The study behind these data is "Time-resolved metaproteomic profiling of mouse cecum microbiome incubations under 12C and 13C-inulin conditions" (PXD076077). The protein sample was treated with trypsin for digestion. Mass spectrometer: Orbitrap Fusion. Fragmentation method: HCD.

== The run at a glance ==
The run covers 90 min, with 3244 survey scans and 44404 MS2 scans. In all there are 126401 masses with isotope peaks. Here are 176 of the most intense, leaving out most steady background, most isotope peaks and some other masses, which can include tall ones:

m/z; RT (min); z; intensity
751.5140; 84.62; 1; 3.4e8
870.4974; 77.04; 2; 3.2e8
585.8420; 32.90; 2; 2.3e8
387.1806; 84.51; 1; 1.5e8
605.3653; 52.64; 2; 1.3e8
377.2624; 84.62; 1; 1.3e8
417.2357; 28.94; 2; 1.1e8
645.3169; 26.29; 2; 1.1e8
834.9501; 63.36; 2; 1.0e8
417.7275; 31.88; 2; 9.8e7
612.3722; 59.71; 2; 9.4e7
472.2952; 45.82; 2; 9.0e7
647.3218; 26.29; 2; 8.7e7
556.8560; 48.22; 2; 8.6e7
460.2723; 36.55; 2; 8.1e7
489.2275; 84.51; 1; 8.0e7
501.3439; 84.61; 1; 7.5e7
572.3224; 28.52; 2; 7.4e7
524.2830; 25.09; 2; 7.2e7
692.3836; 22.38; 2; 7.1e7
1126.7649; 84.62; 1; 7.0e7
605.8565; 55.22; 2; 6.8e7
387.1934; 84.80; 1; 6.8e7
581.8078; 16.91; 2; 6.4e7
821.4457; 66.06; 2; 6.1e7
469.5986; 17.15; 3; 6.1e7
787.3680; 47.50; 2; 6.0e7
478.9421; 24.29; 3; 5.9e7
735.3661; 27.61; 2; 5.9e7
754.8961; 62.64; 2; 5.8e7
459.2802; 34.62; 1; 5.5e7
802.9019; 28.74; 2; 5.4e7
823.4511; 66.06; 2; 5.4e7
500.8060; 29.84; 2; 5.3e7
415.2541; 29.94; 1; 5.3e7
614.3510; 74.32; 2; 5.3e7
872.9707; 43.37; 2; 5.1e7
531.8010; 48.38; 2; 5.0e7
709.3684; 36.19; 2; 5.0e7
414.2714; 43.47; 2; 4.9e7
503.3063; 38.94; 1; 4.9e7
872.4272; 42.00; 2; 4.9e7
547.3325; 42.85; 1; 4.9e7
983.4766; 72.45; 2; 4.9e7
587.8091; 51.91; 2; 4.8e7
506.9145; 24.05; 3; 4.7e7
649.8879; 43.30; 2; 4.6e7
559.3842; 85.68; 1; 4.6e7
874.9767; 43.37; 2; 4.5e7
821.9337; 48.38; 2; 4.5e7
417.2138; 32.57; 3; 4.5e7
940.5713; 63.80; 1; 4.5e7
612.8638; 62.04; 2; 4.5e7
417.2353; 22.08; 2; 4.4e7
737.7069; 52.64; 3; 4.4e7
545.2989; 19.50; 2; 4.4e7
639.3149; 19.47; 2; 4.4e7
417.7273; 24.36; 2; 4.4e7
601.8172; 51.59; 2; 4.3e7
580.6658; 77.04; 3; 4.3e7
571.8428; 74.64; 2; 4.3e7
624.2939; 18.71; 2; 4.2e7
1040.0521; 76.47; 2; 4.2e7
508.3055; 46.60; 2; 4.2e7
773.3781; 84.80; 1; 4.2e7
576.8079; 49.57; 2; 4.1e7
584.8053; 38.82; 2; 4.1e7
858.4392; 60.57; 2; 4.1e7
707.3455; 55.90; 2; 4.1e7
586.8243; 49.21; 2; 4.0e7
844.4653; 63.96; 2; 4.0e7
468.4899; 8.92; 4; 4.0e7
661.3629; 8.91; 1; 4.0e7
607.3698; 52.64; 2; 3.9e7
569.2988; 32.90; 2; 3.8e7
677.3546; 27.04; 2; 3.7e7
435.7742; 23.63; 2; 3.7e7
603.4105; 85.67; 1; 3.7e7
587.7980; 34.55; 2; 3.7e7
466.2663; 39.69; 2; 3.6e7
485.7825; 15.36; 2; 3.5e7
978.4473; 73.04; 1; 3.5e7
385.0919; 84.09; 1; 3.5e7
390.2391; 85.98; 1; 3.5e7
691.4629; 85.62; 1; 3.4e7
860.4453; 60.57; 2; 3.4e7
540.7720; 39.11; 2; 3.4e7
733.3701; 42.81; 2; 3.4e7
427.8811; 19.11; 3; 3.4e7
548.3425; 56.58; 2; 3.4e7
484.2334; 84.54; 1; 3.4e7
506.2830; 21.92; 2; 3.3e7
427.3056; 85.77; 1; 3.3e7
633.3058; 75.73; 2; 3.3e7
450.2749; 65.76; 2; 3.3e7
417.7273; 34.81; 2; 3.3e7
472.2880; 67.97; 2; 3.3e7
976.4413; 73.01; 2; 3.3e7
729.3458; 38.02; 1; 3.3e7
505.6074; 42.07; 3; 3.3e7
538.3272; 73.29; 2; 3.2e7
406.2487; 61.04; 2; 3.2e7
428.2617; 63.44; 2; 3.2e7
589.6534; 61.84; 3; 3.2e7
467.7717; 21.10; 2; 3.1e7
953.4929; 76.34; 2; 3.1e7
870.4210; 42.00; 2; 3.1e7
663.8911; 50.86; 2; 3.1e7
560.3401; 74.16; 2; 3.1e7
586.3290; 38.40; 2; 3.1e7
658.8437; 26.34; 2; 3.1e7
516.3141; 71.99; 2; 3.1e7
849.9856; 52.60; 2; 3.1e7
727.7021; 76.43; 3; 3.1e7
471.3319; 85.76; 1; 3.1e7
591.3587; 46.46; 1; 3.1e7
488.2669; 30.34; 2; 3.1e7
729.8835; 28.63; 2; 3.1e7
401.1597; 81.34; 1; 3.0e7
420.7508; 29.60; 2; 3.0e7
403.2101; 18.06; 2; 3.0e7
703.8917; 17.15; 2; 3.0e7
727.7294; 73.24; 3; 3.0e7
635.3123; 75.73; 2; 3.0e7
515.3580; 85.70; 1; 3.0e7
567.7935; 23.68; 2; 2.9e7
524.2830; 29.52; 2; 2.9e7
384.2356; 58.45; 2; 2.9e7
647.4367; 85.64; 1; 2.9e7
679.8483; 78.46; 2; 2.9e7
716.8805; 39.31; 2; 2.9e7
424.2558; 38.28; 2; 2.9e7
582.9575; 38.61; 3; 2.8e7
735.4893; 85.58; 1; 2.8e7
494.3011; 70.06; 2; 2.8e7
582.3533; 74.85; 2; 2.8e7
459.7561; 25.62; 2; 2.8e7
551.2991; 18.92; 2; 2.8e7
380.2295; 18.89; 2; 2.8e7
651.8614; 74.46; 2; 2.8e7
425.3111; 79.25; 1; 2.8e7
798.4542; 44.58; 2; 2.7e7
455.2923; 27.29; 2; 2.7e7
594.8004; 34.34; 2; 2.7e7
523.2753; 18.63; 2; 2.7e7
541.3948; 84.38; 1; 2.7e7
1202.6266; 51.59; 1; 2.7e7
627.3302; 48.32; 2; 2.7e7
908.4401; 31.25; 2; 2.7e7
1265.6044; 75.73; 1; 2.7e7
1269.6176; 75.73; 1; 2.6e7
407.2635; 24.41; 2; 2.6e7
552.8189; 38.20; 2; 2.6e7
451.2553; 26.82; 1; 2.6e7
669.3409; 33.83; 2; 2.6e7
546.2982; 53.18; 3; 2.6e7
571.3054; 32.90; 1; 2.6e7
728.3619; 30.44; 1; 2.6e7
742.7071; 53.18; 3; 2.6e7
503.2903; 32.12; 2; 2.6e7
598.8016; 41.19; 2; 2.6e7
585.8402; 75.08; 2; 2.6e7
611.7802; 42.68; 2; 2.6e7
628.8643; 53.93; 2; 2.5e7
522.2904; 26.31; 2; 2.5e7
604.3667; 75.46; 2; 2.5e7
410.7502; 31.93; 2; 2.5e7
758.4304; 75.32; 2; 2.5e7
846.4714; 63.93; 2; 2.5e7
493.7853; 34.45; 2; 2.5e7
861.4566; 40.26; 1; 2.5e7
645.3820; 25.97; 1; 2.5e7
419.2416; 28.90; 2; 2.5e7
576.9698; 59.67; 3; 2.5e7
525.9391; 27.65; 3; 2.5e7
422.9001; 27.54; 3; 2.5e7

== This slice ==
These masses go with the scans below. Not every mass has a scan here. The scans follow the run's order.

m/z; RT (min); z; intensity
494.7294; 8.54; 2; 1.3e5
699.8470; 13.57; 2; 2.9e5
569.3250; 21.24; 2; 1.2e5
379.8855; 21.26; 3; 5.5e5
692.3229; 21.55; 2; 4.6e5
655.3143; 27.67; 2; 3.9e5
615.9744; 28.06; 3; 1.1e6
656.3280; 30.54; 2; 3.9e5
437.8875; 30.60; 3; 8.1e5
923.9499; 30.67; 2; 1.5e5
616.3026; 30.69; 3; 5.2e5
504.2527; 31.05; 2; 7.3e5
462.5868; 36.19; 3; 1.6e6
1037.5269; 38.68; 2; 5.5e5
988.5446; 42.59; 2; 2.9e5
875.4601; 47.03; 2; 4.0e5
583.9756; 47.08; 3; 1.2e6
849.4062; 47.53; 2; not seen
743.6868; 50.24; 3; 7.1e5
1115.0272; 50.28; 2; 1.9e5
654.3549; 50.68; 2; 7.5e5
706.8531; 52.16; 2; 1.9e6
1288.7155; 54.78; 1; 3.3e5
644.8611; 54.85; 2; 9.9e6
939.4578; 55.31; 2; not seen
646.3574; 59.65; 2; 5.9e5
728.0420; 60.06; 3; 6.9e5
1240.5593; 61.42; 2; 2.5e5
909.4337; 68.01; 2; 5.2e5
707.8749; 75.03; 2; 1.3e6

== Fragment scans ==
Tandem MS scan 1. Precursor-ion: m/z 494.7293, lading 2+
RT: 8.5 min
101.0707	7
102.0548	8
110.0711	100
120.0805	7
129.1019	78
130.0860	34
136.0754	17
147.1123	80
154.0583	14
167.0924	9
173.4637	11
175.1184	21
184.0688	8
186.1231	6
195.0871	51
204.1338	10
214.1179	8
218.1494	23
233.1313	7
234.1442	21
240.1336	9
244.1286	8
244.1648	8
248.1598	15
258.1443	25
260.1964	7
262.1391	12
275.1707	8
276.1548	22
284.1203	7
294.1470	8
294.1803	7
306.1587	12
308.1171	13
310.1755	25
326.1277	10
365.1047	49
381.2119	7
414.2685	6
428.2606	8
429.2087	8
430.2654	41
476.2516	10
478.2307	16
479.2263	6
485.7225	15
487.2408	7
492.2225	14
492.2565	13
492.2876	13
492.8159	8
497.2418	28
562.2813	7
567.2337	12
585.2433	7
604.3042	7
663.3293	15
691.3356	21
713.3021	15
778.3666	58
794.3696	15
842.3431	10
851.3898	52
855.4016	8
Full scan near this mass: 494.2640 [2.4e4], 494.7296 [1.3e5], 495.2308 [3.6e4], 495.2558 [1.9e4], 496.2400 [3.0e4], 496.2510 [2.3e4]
Annotated peaks:
* 101.0707 = immonium Q
* 102.0548 = immonium E
* 110.0711 = immonium H
* 129.1019 = y1-H2O
* 130.0860 = y1-NH3
* 147.1123 = y1
* 167.0924 = a2
* 195.0871 = b2
* 244.1286 = y4-H2O 2+
* 258.1443 = y2-H2O
* 276.1548 = y2
* 284.1203 = b6-H2O 2+
* 308.1171 = b3-H2O
* 326.1277 = b3
* 485.7225 = prec-H2O 2+
* 562.2813 = y5
* 567.2337 = b6-H2O
* 585.2433 = b6
* 663.3293 = y6
* 713.3021 = b7
* 794.3696 = y7
* 842.3431 = b8
* 851.3898 = y8
Sequence: HGMTGTQEK
How sure: firm, 99%

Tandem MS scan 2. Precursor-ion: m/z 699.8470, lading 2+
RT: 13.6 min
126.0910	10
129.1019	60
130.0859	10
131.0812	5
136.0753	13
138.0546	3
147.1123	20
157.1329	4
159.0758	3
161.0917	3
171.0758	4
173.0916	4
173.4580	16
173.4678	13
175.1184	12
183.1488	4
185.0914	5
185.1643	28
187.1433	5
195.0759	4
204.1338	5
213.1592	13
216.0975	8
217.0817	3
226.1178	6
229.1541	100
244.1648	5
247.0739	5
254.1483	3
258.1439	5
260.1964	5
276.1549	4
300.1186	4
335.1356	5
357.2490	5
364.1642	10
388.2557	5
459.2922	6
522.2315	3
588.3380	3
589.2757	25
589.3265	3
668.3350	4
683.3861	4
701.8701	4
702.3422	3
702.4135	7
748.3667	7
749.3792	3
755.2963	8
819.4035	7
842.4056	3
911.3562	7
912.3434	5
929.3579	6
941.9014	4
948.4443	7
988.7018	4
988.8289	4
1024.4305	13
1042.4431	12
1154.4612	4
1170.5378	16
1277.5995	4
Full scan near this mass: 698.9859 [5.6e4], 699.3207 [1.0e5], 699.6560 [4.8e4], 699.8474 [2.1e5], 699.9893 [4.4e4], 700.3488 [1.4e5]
Annotated peaks:
* 161.0917 = a2
* 171.0758 = b2-H2O
* 229.1541 = y2
* 300.1186 = b3-H2O
* 357.2490 = y3
* 755.2963 = b7
* 911.3562 = b9-H2O
* 929.3579 = b9
* 1024.4305 = b10-H2O
* 1042.4431 = b10
* 1170.5378 = b11
Sequence: TSEANHDSSLKPL
How sure: fair, 75%
Next best: something else, speculative, 25%

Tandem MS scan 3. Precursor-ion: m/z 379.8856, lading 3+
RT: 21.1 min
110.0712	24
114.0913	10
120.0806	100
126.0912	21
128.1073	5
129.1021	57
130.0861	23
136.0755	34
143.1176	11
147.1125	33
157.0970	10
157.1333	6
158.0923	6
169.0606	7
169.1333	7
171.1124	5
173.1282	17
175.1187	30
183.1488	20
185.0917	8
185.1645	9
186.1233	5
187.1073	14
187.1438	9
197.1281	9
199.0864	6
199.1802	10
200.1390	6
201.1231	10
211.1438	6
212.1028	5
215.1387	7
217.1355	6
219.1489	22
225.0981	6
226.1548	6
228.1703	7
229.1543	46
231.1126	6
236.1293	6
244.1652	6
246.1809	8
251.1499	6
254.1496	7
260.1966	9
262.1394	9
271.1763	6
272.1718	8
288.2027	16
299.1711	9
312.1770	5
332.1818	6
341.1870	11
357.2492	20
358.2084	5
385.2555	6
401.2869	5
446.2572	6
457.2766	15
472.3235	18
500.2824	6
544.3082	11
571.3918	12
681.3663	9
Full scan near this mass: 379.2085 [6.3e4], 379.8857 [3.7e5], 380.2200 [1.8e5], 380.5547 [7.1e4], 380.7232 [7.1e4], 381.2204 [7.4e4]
Annotated peaks:
* 110.0712 = immonium H
* 120.0806 = immonium F
* 129.1021 = y1-H2O
* 130.0861 = y1-NH3
* 147.1125 = y1
* 219.1489 = a2
* 228.1703 = y2-H2O
* 229.1543 = y2-NH3
* 246.1809 = y2
* 332.1818 = b6-H2O 2+
* 341.1870 = b6 2+
* 446.2572 = y8 2+
* 457.2766 = b4
* 544.3082 = y5
* 681.3663 = b6
Sequence: VFPLHSPNVK
How sure: firm, 99%

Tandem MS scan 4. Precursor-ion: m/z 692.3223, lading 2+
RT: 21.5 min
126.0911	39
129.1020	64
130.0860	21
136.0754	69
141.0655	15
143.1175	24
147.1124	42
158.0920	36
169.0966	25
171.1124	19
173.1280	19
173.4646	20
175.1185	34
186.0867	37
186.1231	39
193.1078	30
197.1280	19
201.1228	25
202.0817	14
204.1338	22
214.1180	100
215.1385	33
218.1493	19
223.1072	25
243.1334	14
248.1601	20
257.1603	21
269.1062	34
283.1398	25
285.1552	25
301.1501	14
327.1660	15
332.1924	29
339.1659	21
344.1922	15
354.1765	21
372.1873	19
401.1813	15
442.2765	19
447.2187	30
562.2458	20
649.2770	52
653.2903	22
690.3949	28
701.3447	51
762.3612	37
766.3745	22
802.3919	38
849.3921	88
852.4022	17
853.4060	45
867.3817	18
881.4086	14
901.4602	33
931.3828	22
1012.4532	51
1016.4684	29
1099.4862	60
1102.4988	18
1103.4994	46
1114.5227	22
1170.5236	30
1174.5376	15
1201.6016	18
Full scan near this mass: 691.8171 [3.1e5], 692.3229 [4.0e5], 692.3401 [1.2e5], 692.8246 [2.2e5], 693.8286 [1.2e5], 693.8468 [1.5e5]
Annotated peaks:
* 129.1020 = y1-H2O
* 130.0860 = y1-NH3
* 136.0754 = immonium Y
* 143.1175 = int VA-CO
* 147.1124 = y1
* 158.0920 = int NA-CO
* 171.1124 = int VA
* 186.0867 = int NA
* 186.1231 = a3
* 201.1228 = y2-NH3
* 214.1180 = b3
* 218.1493 = y2
* 257.1603 = a4
* 285.1552 = b4
* 332.1924 = y3
* 344.1922 = a5
* 354.1765 = b5-H2O
* 372.1873 = b5
* 447.2187 = y4
* 562.2458 = y5
* 649.2770 = y6
* 762.3612 = y7
* 849.3921 = y8
* 1012.4532 = y9
* 1099.4862 = y10
* 1170.5236 = y11
Sequence: GGVASYSLSDDNAK
How sure: firm, 99%

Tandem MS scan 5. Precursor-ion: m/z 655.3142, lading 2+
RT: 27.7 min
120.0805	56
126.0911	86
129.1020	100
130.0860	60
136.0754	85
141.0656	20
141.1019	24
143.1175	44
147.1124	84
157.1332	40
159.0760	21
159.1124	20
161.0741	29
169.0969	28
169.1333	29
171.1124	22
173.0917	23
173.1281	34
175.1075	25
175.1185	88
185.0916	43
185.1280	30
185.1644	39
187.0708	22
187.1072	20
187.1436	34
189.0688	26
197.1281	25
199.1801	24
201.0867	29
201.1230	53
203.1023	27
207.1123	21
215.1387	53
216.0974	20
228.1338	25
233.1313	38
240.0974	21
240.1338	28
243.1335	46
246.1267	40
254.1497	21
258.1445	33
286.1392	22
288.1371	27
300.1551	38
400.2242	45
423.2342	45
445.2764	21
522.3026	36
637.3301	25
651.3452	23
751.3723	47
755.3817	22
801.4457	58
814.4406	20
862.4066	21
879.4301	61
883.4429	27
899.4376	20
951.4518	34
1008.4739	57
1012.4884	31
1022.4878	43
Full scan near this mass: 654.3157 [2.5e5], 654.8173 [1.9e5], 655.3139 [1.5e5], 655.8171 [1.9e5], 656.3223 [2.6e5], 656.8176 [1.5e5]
Annotated peaks:
* 120.0805 = immonium F
* 129.1020 = y1-H2O
* 130.0860 = y1-NH3
* 147.1124 = y1
* 161.0741 = a2
* 189.0688 = b2
* 288.1371 = b3
* 651.3452 = y6
* 862.4066 = y8-H2O
* 951.4518 = y9
* 1022.4878 = y10
Sequence: GMVAANDGNFSVK
How sure: good, 90%
Likely interfering peptide: ADIEQNDVTFR [z=2] - y1 175.1185, b2 187.0708, b3 300.1551, y3 423.2342, y4 522.3026, y5 637.3301, y6 751.3723, y7 879.4301, y8 1008.4739

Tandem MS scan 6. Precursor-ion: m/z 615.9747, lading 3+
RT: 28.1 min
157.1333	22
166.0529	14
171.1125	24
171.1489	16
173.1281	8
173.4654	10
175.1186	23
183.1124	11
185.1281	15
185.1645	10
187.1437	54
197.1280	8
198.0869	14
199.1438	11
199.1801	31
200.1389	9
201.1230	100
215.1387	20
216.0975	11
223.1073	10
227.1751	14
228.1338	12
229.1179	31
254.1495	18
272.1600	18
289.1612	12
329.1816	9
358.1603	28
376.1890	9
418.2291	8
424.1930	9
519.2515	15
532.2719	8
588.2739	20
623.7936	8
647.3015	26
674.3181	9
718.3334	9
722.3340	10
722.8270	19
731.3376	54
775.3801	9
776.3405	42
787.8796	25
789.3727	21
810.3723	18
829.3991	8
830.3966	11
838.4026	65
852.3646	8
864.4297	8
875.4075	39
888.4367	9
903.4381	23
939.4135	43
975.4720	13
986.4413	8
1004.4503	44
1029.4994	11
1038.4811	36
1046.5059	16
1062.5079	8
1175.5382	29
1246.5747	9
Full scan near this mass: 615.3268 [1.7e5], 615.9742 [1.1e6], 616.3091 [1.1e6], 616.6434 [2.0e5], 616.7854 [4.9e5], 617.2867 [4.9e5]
Annotated peaks:
* 171.1125 = b2
* 175.1186 = y1
* 254.1495 = b3-H2O
* 272.1600 = b3
* 289.1612 = y2
* 329.1816 = int TIN
* 424.1930 = int NTAH
* 519.2515 = y4
* 588.2739 = y9 2+
* 623.7936 = y10 2+
* 674.3181 = y11 2+
* 722.3340 = y12-H2O 2+
* 722.8270 = y12-NH3 2+
* 731.3376 = y12 2+
* 787.8796 = y13 2+
* 810.3723 = y6
* 829.3991 = y14-H2O 2+
* 838.4026 = y14 2+
* 939.4135 = y7
* 1038.4811 = y8
* 1175.5382 = y9
* 1246.5747 = y10
Sequence: GITINTAHVEYQTENR
How sure: firm, 99%

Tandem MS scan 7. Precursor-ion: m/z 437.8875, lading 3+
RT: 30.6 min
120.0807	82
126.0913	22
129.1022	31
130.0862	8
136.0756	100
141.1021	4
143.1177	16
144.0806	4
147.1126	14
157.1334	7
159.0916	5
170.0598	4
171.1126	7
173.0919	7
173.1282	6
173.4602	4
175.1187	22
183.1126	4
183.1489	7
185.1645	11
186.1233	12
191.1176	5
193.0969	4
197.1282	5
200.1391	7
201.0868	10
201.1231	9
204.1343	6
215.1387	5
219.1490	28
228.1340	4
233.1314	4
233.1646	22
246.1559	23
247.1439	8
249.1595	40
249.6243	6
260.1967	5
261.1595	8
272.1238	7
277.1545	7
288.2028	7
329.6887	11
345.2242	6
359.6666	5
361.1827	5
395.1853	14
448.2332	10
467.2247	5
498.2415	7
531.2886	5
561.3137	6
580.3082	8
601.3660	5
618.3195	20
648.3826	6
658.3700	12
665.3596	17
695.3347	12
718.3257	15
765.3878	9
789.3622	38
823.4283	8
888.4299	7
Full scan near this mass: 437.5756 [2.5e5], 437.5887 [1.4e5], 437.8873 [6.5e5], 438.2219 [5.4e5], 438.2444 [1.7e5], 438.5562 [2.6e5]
Annotated peaks:
* 120.0807 = immonium F
* 136.0756 = immonium Y
* 143.1177 = int VA-CO
* 171.1126 = int VA
* 175.1187 = y1
* 219.1490 = int FV-CO
* 228.1340 = int VAG
* 233.1646 = int LF-CO
* 246.1559 = y2
* 247.1439 = int FV
* 249.1595 = a2
* 249.6243 = y4 2+
* 261.1595 = int LF
* 277.1545 = b2
* 359.6666 = y6 2+
* 361.1827 = y3
* 395.1853 = y7 2+
* 498.2415 = y4
* 718.3257 = y6
* 789.3622 = y7
* 888.4299 = y8
Sequence: YLFVAGYHDAR
How sure: firm, 99%

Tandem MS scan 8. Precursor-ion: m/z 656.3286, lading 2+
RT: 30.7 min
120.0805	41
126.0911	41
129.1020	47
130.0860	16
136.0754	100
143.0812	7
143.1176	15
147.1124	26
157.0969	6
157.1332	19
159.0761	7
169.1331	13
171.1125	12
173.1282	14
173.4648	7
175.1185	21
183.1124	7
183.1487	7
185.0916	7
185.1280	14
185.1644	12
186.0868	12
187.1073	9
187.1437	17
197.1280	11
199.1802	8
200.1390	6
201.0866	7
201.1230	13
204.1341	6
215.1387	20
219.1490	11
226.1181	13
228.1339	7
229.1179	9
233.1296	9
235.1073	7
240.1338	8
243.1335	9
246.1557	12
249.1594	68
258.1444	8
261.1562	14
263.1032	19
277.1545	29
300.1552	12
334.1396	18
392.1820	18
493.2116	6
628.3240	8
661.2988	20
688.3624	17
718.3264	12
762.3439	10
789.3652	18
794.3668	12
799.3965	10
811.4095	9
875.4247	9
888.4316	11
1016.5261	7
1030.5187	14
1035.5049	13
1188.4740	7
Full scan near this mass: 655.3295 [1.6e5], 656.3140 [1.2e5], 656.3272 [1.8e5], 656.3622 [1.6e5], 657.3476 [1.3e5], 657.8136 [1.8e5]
Same neutral mass as scan 7, at another charge and at about the same time. Recurring here: that scan's b2, y1, y2, y6, y7 and y8.
Annotated peaks:
* 120.0805 = immonium F
* 136.0754 = immonium Y
* 175.1185 = y1
* 228.1339 = int VAG
* 246.1557 = y2
* 249.1594 = a2
* 277.1545 = b2
* 661.2988 = y5
* 718.3264 = y6
* 789.3652 = y7
* 888.4316 = y8
* 1035.5049 = y9
Sequence: YLFVAGYHDAR
How sure: firm, 99%

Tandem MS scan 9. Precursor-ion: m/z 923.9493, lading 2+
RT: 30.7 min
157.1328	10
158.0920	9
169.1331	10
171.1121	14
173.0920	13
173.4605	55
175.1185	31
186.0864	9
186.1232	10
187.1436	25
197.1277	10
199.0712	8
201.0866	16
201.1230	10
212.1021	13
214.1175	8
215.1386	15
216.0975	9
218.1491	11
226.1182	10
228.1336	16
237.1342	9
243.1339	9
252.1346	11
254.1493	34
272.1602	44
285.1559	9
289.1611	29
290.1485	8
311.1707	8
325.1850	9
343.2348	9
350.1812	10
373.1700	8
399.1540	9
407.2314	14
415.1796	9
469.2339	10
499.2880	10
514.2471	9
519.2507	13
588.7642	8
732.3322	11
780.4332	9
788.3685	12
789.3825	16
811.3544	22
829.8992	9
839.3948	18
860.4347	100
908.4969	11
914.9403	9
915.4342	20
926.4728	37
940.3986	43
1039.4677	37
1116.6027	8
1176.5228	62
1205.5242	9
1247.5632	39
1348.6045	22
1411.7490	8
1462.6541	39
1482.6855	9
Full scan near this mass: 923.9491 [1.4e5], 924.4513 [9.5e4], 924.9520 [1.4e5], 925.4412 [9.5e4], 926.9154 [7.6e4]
Against scan 6, this peptide measures about 0.98 Da heavier. Recurring here: that scan's b2, b3, y1, y2 and y4. Shifted by that mass, divided by the ion's charge: scan 6's y6 to 811.3544, y7 to 940.3986, y8 to 1039.4677, y9 to 1176.5228, y9 2+ to 588.7642.
Annotated peaks:
* 158.0920 = y1-NH3
* 171.1121 = b2
* 173.0920 = int TA
* 175.1185 = y1
* 187.1436 = int IT-CO
* 197.1277 = int IT-H2O
* 215.1386 = int IT
* 216.0975 = int NT
* 228.1336 = int IN
* 237.1342 = int HV
* 254.1493 = b3-H2O
* 272.1602 = b3
* 289.1611 = y2
* 499.2880 = b5
* 519.2507 = y4
* 588.7642 = y9 2+
* 788.3685 = y13 2+
* 811.3544 = y6
* 914.9403 = prec-H2O 2+
* 915.4342 = prec-NH3 2+
* 940.3986 = y7
* 1039.4677 = y8
* 1176.5228 = y9
* 1247.5632 = y10
* 1348.6045 = y11
* 1462.6541 = y12
Sequence: GITINTAHVEYQ[Deamidated]TENR
How sure: firm, 98%

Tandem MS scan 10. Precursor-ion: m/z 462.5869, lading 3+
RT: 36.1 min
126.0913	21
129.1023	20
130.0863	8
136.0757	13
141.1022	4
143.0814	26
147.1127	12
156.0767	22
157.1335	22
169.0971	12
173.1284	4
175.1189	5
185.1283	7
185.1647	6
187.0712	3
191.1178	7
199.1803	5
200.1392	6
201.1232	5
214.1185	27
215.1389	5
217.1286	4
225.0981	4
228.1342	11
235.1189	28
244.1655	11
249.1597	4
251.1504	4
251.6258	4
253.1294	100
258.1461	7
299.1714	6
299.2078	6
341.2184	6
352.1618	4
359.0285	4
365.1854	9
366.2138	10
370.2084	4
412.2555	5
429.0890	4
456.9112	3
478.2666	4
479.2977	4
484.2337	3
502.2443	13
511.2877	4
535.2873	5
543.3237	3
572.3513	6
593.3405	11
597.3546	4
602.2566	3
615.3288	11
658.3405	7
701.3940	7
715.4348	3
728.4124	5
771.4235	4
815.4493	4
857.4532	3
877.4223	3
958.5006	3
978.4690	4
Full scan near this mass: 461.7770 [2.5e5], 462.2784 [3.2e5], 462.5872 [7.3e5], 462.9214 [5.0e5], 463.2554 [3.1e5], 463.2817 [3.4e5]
Annotated peaks:
* 129.1023 = y1-H2O
* 130.0863 = y1-NH3
* 147.1127 = y1
* 169.0971 = b2-NH3
* 251.6258 = y4 2+
* 365.1854 = y3
* 456.9112 = prec-NH3 3+
* 484.2337 = y4-H2O
* 502.2443 = y4
* 511.2877 = b9 2+
* 615.3288 = y5
* 658.3405 = b6
* 728.4124 = y6
* 771.4235 = b7
* 857.4532 = y7
* 958.5006 = y8
Sequence: KGELTEILHSMK
How sure: firm, 98%

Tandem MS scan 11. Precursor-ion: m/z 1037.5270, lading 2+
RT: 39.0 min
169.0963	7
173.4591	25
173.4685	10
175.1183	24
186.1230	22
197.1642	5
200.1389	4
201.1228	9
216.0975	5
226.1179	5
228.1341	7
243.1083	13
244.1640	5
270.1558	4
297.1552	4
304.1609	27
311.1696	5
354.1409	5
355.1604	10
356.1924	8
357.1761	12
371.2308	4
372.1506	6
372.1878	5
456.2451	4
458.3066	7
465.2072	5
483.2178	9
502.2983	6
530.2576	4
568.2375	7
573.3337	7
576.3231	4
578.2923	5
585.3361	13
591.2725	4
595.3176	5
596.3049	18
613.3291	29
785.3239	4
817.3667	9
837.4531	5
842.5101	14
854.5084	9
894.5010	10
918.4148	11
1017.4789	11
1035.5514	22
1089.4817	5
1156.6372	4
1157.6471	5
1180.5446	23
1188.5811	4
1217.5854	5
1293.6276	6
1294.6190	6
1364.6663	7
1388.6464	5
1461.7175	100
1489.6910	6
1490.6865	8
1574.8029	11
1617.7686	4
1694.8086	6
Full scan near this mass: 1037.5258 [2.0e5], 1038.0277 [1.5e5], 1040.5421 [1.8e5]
Annotated peaks:
* 169.0963 = int PA
* 175.1183 = y1
* 201.1228 = int VT
* 243.1083 = int NQ
* 304.1609 = y2
* 354.1409 = int ENQ-H2O
* 355.1604 = b3-NH3
* 356.1924 = int NQL
* 372.1506 = int ENQ
* 372.1878 = b3
* 483.2178 = b4-NH3
* 585.3361 = a5
* 591.2725 = y5
* 595.3176 = b5-H2O
* 596.3049 = b5-NH3
* 613.3291 = b5
* 817.3667 = y7
* 894.5010 = b8
* 918.4148 = y8
* 1017.4789 = y9
* 1156.6372 = b10
* 1157.6471 = b10 M+1
* 1180.5446 = y10
* 1293.6276 = y11
* 1364.6663 = y12
* 1461.7175 = y13
* 1574.8029 = y14
Sequence: KENQLPAIYVTPEATDER
How sure: firm, 99%

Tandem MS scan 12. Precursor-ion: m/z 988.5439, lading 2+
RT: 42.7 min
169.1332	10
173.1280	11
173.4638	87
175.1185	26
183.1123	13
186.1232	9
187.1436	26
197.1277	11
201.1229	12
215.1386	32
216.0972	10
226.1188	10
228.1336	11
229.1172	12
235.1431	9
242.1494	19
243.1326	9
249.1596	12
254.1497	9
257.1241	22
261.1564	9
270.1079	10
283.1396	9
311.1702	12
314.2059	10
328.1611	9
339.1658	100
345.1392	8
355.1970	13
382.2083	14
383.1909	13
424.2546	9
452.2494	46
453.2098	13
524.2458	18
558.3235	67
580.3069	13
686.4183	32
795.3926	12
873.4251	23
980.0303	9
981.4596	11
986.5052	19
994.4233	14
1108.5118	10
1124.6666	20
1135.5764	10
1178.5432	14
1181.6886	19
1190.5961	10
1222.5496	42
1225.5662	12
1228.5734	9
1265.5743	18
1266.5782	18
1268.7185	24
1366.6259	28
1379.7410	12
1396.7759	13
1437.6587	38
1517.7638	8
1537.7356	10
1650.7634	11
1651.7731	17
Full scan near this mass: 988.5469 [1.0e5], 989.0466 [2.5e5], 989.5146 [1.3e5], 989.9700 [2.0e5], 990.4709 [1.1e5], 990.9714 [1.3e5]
Annotated peaks:
* 183.1123 = a2
* 216.0972 = int GAS
* 226.1188 = int PGA
* 311.1702 = a3
* 339.1658 = b3
* 424.2546 = a4
* 452.2494 = b4
* 558.3235 = y6
* 580.3069 = b5
* 686.4183 = y7
* 795.3926 = b7
* 980.0303 = prec-NH3 2+
* 1124.6666 = y11
* 1181.6886 = y12
* 1268.7185 = y13
* 1379.7410 = y14-NH3
* 1396.7759 = y14
Sequence: [Gln->pyro-Glu]-QVQLQQSGPELVKPGASVK
How sure: good, 90%

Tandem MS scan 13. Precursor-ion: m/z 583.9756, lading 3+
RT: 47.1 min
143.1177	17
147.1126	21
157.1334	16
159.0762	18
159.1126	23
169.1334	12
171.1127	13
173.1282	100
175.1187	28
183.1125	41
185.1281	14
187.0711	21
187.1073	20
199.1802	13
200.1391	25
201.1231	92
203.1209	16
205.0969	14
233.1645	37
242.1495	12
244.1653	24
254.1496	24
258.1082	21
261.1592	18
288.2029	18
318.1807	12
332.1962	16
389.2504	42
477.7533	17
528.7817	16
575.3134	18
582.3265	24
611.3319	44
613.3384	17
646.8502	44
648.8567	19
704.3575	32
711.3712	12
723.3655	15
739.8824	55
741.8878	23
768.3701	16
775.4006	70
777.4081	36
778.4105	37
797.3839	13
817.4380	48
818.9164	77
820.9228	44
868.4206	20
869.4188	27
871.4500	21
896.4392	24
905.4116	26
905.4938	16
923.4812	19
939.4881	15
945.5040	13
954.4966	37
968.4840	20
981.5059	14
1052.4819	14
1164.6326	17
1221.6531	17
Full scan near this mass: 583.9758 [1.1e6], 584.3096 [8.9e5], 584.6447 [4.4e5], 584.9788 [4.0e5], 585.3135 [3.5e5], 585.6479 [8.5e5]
Annotated peaks:
* 159.0762 = int SA
* 173.1282 = a2
* 175.1187 = y1
* 183.1125 = b2-H2O
* 187.0711 = int GE
* 201.1231 = b2
* 244.1653 = a3
* 254.1496 = b3-H2O
* 258.1082 = int AGE
* 389.2504 = y3
* 477.7533 = y8 2+
* 575.3134 = y5
* 611.3319 = y11 2+
* 646.8502 = y12 2+
* 704.3575 = y6
* 711.3712 = y13 2+
* 739.8824 = y14 2+
* 775.4006 = y15 2+
* 778.4105 = b9-H2O
* 817.4380 = y7
* 818.9164 = y16 2+
* 954.4966 = y8
* 1164.6326 = y10
* 1221.6531 = y11
Sequence: ISAGEAGPLHLEADLTR
How sure: firm, 99%

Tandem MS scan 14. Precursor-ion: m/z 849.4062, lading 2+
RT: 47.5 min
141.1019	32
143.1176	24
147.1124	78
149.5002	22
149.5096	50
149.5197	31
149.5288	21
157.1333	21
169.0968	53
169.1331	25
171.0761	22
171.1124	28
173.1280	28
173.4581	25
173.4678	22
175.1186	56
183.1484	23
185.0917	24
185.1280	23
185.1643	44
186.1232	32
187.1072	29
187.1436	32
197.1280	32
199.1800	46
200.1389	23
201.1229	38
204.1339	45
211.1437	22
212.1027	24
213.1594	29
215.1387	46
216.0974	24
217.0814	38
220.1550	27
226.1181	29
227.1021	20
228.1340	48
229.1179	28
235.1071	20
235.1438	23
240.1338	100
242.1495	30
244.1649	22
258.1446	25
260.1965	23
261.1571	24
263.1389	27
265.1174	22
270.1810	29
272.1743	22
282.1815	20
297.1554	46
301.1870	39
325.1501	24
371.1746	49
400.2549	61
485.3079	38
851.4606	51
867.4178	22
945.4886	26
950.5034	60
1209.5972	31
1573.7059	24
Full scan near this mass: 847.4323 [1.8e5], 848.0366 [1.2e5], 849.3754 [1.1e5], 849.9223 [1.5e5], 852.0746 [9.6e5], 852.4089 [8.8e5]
Annotated peaks: none made
Sequence: unassigned

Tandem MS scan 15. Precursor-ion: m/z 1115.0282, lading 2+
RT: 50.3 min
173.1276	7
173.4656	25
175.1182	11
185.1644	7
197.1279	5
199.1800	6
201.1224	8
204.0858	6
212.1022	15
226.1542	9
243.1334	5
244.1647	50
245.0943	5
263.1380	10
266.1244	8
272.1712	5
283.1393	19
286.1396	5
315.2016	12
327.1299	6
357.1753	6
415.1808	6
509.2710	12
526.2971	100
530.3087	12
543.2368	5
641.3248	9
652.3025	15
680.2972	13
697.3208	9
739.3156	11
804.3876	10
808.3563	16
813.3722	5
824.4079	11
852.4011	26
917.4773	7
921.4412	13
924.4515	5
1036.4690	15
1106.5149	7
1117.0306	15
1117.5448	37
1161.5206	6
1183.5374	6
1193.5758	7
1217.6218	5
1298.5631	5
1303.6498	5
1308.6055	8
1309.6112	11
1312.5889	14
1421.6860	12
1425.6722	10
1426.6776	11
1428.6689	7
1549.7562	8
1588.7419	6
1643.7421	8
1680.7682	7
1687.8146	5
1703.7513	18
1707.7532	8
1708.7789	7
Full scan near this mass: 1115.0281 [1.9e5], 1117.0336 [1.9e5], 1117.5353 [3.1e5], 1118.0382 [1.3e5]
Annotated peaks:
* 212.1022 = int PN
* 226.1542 = y2-H2O
* 243.1334 = int EI
* 244.1647 = y2
* 266.1244 = int QH
* 283.1393 = int PNA
* 286.1396 = b3
* 315.2016 = y3
* 327.1299 = int DPN
* 357.1753 = int VEQ
* 415.1808 = b4
* 509.2710 = y5-NH3
* 526.2971 = y5
* 543.2368 = b5
* 641.3248 = y6
* 652.3025 = a6
* 680.2972 = b6
* 804.3876 = y7
* 808.3563 = b7
* 917.4773 = y8
* 921.4412 = b8
* 1036.4690 = b9
* 1106.5149 = prec-NH3 2+
* 1183.5374 = b10
* 1193.5758 = y10
* 1308.6055 = y11
* 1309.6112 = y11 M+1
* 1312.5889 = b11
* 1421.6860 = y12
* 1425.6722 = b12
* 1426.6776 = b12 M+1
* 1549.7562 = y13
* 1588.7419 = b13
* 1703.7513 = b14
Sequence: ADVEQHQLDFEIYDPNAPK
How sure: firm, 99%

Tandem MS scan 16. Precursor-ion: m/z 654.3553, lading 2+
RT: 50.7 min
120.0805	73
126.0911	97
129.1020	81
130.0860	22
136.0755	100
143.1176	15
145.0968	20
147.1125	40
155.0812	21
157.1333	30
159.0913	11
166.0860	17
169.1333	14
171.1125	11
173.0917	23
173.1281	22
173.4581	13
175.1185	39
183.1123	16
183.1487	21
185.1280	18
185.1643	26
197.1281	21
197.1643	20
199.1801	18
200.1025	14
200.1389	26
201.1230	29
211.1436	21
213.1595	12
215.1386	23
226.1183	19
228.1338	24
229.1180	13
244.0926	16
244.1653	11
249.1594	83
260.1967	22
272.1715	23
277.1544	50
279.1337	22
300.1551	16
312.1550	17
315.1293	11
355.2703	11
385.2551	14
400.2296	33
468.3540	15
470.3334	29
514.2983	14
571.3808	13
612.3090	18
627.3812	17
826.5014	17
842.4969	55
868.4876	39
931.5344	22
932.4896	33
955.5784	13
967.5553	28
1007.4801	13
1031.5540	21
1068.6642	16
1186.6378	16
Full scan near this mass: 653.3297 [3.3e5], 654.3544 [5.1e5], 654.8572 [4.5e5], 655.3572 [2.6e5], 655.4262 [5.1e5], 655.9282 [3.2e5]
Annotated peaks:
* 136.0755 = immonium Y
* 175.1185 = y1
* 249.1594 = a2
* 272.1715 = y2
* 277.1544 = b2
* 385.2551 = y3
* 514.2983 = y4
* 627.3812 = y5
* 868.4876 = y8-CH4SO
* 932.4896 = y8
* 967.5553 = y9-CH4SO
* 1031.5540 = y9
Sequence: YLVGTM[Oxidation]IELPR
How sure: tentative, 50%
Next best: YLVGTM[Oxidation]IEIPR, tentative, 50%
Leucine and isoleucine cannot be told apart here.

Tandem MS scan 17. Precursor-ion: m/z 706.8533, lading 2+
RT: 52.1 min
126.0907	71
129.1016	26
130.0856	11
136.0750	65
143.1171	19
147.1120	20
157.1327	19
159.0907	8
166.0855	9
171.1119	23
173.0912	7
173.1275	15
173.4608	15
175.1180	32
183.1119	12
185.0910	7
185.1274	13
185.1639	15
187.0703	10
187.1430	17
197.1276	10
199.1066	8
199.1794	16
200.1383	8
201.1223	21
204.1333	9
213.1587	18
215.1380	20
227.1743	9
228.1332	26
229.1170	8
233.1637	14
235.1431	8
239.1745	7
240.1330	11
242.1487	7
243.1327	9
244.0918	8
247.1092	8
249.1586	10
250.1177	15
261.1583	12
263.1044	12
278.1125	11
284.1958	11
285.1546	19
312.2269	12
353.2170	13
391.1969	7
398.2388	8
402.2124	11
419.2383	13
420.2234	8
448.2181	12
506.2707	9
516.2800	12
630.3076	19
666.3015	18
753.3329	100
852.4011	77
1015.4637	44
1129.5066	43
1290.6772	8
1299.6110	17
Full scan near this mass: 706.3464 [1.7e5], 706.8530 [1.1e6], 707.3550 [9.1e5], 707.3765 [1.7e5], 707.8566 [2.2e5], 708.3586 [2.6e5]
Annotated peaks:
* 136.0750 = immonium Y
* 143.1171 = a2
* 171.1119 = b2
* 175.1180 = y1
* 185.0910 = int SP
* 200.1383 = int LN-CO
* 228.1332 = int LN
* 250.1177 = int NY-CO
* 278.1125 = int NY
* 284.1958 = b3
* 285.1546 = int GLN
* 391.1969 = int LNY
* 398.2388 = b4
* 402.2124 = y3-NH3
* 419.2383 = y3
* 448.2181 = int GLNY
* 506.2707 = y4
* 666.3015 = y5
* 753.3329 = y6
* 852.4011 = y7
* 1015.4637 = y8
* 1129.5066 = y9
* 1299.6110 = y11
Sequence: IGLNYVSC[Carbamidomethyl]SPFR
How sure: fair, 80%
Next best: LGLNYVSC[Carbamidomethyl]SPFR, speculative, 15%
Leucine and isoleucine cannot be told apart here.

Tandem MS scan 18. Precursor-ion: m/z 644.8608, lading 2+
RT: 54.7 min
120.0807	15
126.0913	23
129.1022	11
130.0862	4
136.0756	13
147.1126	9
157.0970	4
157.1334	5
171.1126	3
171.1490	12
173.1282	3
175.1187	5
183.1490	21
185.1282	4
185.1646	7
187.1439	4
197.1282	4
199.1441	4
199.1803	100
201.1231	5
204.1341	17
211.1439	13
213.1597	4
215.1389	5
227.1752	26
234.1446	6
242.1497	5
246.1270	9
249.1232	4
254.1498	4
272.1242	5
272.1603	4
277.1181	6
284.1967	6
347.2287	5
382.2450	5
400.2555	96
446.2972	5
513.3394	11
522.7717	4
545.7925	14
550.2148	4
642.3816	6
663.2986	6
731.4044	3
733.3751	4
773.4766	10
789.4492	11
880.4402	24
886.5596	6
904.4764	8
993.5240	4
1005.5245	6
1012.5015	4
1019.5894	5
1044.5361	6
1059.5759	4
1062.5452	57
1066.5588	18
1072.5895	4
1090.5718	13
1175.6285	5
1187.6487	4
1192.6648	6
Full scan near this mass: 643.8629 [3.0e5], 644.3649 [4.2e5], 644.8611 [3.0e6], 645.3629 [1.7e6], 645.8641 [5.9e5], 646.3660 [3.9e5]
Annotated peaks:
* 120.0807 = immonium F
* 129.1022 = y1-H2O
* 130.0862 = y1-NH3
* 147.1126 = y1
* 157.0970 = int VG
* 171.1126 = int IG
* 183.1490 = int IP-CO
* 197.1282 = int PV
* 199.1803 = a2
* 204.1341 = y2
* 211.1439 = int IP
* 227.1752 = b2
* 249.1232 = int FE-CO
* 254.1498 = int PVG
* 272.1603 = int IGT
* 277.1181 = int FE
* 284.1967 = b3
* 382.2450 = y4-H2O
* 400.2555 = y4
* 513.3394 = y5
* 522.7717 = y10-H2O 2+
* 642.3816 = y6
* 789.4492 = y7
* 904.4764 = y8
* 1005.5245 = y9
* 1044.5361 = y10-H2O
* 1062.5452 = y10
* 1175.6285 = y11
Sequence: IIGTDFEIPVGK
How sure: firm, 99%

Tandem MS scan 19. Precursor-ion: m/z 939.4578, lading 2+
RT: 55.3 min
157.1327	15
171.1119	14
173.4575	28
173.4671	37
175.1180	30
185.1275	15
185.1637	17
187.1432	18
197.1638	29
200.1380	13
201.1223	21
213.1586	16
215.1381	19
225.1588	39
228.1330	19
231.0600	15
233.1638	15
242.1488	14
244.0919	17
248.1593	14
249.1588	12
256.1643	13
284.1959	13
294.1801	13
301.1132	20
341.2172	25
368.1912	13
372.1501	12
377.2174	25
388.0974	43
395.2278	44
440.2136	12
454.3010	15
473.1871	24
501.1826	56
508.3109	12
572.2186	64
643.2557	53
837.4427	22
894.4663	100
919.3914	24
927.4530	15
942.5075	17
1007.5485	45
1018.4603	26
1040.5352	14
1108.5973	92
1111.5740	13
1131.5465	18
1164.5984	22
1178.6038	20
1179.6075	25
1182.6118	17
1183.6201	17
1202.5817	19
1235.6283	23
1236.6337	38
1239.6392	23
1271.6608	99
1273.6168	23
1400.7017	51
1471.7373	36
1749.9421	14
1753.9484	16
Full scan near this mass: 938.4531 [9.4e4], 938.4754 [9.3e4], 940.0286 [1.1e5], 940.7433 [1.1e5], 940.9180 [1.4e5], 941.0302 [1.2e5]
Annotated peaks: none made
Sequence: no reliable match

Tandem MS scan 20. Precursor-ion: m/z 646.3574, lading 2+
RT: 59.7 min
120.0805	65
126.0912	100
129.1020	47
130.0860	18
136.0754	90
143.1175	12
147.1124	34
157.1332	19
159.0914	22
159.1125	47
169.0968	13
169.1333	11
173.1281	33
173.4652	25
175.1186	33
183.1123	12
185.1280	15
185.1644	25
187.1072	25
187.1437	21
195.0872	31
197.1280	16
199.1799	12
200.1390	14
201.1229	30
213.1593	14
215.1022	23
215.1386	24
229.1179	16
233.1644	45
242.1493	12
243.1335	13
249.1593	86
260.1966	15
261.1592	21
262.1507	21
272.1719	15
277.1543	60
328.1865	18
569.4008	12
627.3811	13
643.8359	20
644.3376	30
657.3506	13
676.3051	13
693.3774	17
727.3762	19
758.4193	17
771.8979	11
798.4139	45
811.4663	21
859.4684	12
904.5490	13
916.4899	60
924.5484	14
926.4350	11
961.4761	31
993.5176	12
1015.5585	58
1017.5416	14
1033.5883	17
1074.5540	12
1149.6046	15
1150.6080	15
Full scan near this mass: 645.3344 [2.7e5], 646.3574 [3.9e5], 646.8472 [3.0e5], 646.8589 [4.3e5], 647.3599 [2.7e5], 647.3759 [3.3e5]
Annotated peaks:
* 136.0754 = immonium Y
* 175.1186 = y1
* 249.1593 = a2
* 272.1719 = y2
* 277.1543 = b2
* 627.3811 = y5
* 758.4193 = y6
* 859.4684 = y7
* 916.4899 = y8
* 1015.5585 = y9
Sequence: YLVGTMIELPR
How sure: tentative, 50%
Next best: YLVGTMIEIPR, tentative, 50%
Leucine and isoleucine cannot be told apart here.
Likely interfering peptide: VDLYAAYQAFK [z=2] - y1 147.1124, b2 215.1022, b3 328.1865, y6 727.3762, y7 798.4139, y8 961.4761, y9 1074.5540

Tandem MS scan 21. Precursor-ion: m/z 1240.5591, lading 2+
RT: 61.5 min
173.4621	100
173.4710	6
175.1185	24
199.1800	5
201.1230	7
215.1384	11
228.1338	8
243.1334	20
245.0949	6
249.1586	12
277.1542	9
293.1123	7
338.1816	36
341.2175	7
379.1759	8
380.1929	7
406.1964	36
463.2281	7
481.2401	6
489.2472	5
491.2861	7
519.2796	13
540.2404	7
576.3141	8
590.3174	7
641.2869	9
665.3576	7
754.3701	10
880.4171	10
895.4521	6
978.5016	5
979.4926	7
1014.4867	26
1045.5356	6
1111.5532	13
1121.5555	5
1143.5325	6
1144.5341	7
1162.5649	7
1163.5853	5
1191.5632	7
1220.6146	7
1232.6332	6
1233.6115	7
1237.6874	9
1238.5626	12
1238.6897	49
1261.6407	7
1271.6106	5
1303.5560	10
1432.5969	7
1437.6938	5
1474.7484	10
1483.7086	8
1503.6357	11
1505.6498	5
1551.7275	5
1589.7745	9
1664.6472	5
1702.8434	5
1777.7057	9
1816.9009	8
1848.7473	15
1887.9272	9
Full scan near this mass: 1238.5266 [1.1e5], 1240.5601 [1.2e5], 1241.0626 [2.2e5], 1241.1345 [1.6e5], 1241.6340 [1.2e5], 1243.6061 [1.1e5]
Annotated peaks:
* 175.1185 = y1
* 215.1384 = a2
* 243.1334 = b2
* 338.1816 = y2
* 406.1964 = b3
* 491.2861 = a4
* 519.2796 = b4
* 540.2404 = y4
* 641.2869 = y5
* 754.3701 = y6
* 1014.4867 = y8
* 1143.5325 = y9
* 1144.5341 = y9 M+1
* 1303.5560 = y10
* 1432.5969 = y11
* 1503.6357 = y12
* 1777.7057 = y14
* 1848.7473 = y15
Sequence: IEYIIANC[Carbamidomethyl]AEC[Carbamidomethyl]EPYLTSDYR
How sure: firm, 99%

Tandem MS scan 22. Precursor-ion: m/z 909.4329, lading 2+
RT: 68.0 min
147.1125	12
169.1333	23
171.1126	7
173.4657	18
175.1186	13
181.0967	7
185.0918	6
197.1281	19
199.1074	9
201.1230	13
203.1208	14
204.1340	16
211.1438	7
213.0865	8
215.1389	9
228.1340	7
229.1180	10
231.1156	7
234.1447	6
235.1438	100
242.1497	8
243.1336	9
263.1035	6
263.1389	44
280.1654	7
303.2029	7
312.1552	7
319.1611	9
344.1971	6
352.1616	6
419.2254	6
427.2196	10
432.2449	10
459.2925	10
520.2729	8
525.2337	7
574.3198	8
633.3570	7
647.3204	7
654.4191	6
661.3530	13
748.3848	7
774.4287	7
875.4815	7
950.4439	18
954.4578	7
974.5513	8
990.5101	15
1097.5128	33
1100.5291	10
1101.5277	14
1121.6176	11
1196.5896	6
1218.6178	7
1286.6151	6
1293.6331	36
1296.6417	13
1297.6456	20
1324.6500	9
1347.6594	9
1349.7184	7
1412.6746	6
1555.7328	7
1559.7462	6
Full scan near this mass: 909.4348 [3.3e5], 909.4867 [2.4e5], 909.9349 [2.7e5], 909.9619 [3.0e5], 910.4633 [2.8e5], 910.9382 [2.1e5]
Annotated peaks:
* 147.1125 = y1
* 234.1447 = y2
* 235.1438 = a2
* 263.1389 = b2
* 312.1552 = int DPV
* 344.1971 = int PVF
* 419.2254 = y4
* 520.2729 = y5
* 525.2337 = b4
* 633.3570 = y6
* 647.3204 = y12 2+
* 748.3848 = y7
* 950.4439 = y9
* 1097.5128 = y10
* 1196.5896 = y11
* 1293.6331 = y12
* 1555.7328 = y14
Sequence: YVFDPVFSDDLTNASK
How sure: firm, 99%

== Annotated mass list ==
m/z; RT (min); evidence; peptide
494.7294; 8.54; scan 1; HGMTGTQEK
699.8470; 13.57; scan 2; TSEANHDSSLKPL (uncertain)
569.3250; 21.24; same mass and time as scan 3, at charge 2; VFPLHSPNVK
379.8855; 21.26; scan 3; VFPLHSPNVK
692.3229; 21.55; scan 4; GGVASYSLSDDNAK
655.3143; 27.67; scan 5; GMVAANDGNFSVK
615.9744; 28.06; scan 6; GITINTAHVEYQTENR
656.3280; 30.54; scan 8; YLFVAGYHDAR
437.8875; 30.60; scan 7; YLFVAGYHDAR
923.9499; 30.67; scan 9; GITINTAHVEYQ[Deamidated]TENR
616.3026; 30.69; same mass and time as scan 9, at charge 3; GITINTAHVEYQ[Deamidated]TENR
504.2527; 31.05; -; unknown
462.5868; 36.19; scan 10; KGELTEILHSMK
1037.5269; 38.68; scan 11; KENQLPAIYVTPEATDER
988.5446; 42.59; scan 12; [Gln->pyro-Glu]-QVQLQQSGPELVKPGASVK
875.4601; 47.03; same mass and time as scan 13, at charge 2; ISAGEAGPLHLEADLTR
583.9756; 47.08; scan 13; ISAGEAGPLHLEADLTR
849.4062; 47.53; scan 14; unknown
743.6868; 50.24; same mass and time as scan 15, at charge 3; ADVEQHQLDFEIYDPNAPK
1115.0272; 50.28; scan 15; ADVEQHQLDFEIYDPNAPK
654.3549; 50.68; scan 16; YLVGTM[Oxidation]IELPR (I or L uncertain)
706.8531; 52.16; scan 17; IGLNYVSC[Carbamidomethyl]SPFR (I or L uncertain)
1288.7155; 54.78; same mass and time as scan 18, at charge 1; IIGTDFEIPVGK
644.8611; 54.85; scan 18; IIGTDFEIPVGK
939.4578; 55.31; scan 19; unknown
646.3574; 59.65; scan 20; YLVGTMIELPR (I or L uncertain)
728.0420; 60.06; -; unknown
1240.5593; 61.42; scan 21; IEYIIANC[Carbamidomethyl]AEC[Carbamidomethyl]EPYLTSDYR
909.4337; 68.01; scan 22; YVFDPVFSDDLTNASK
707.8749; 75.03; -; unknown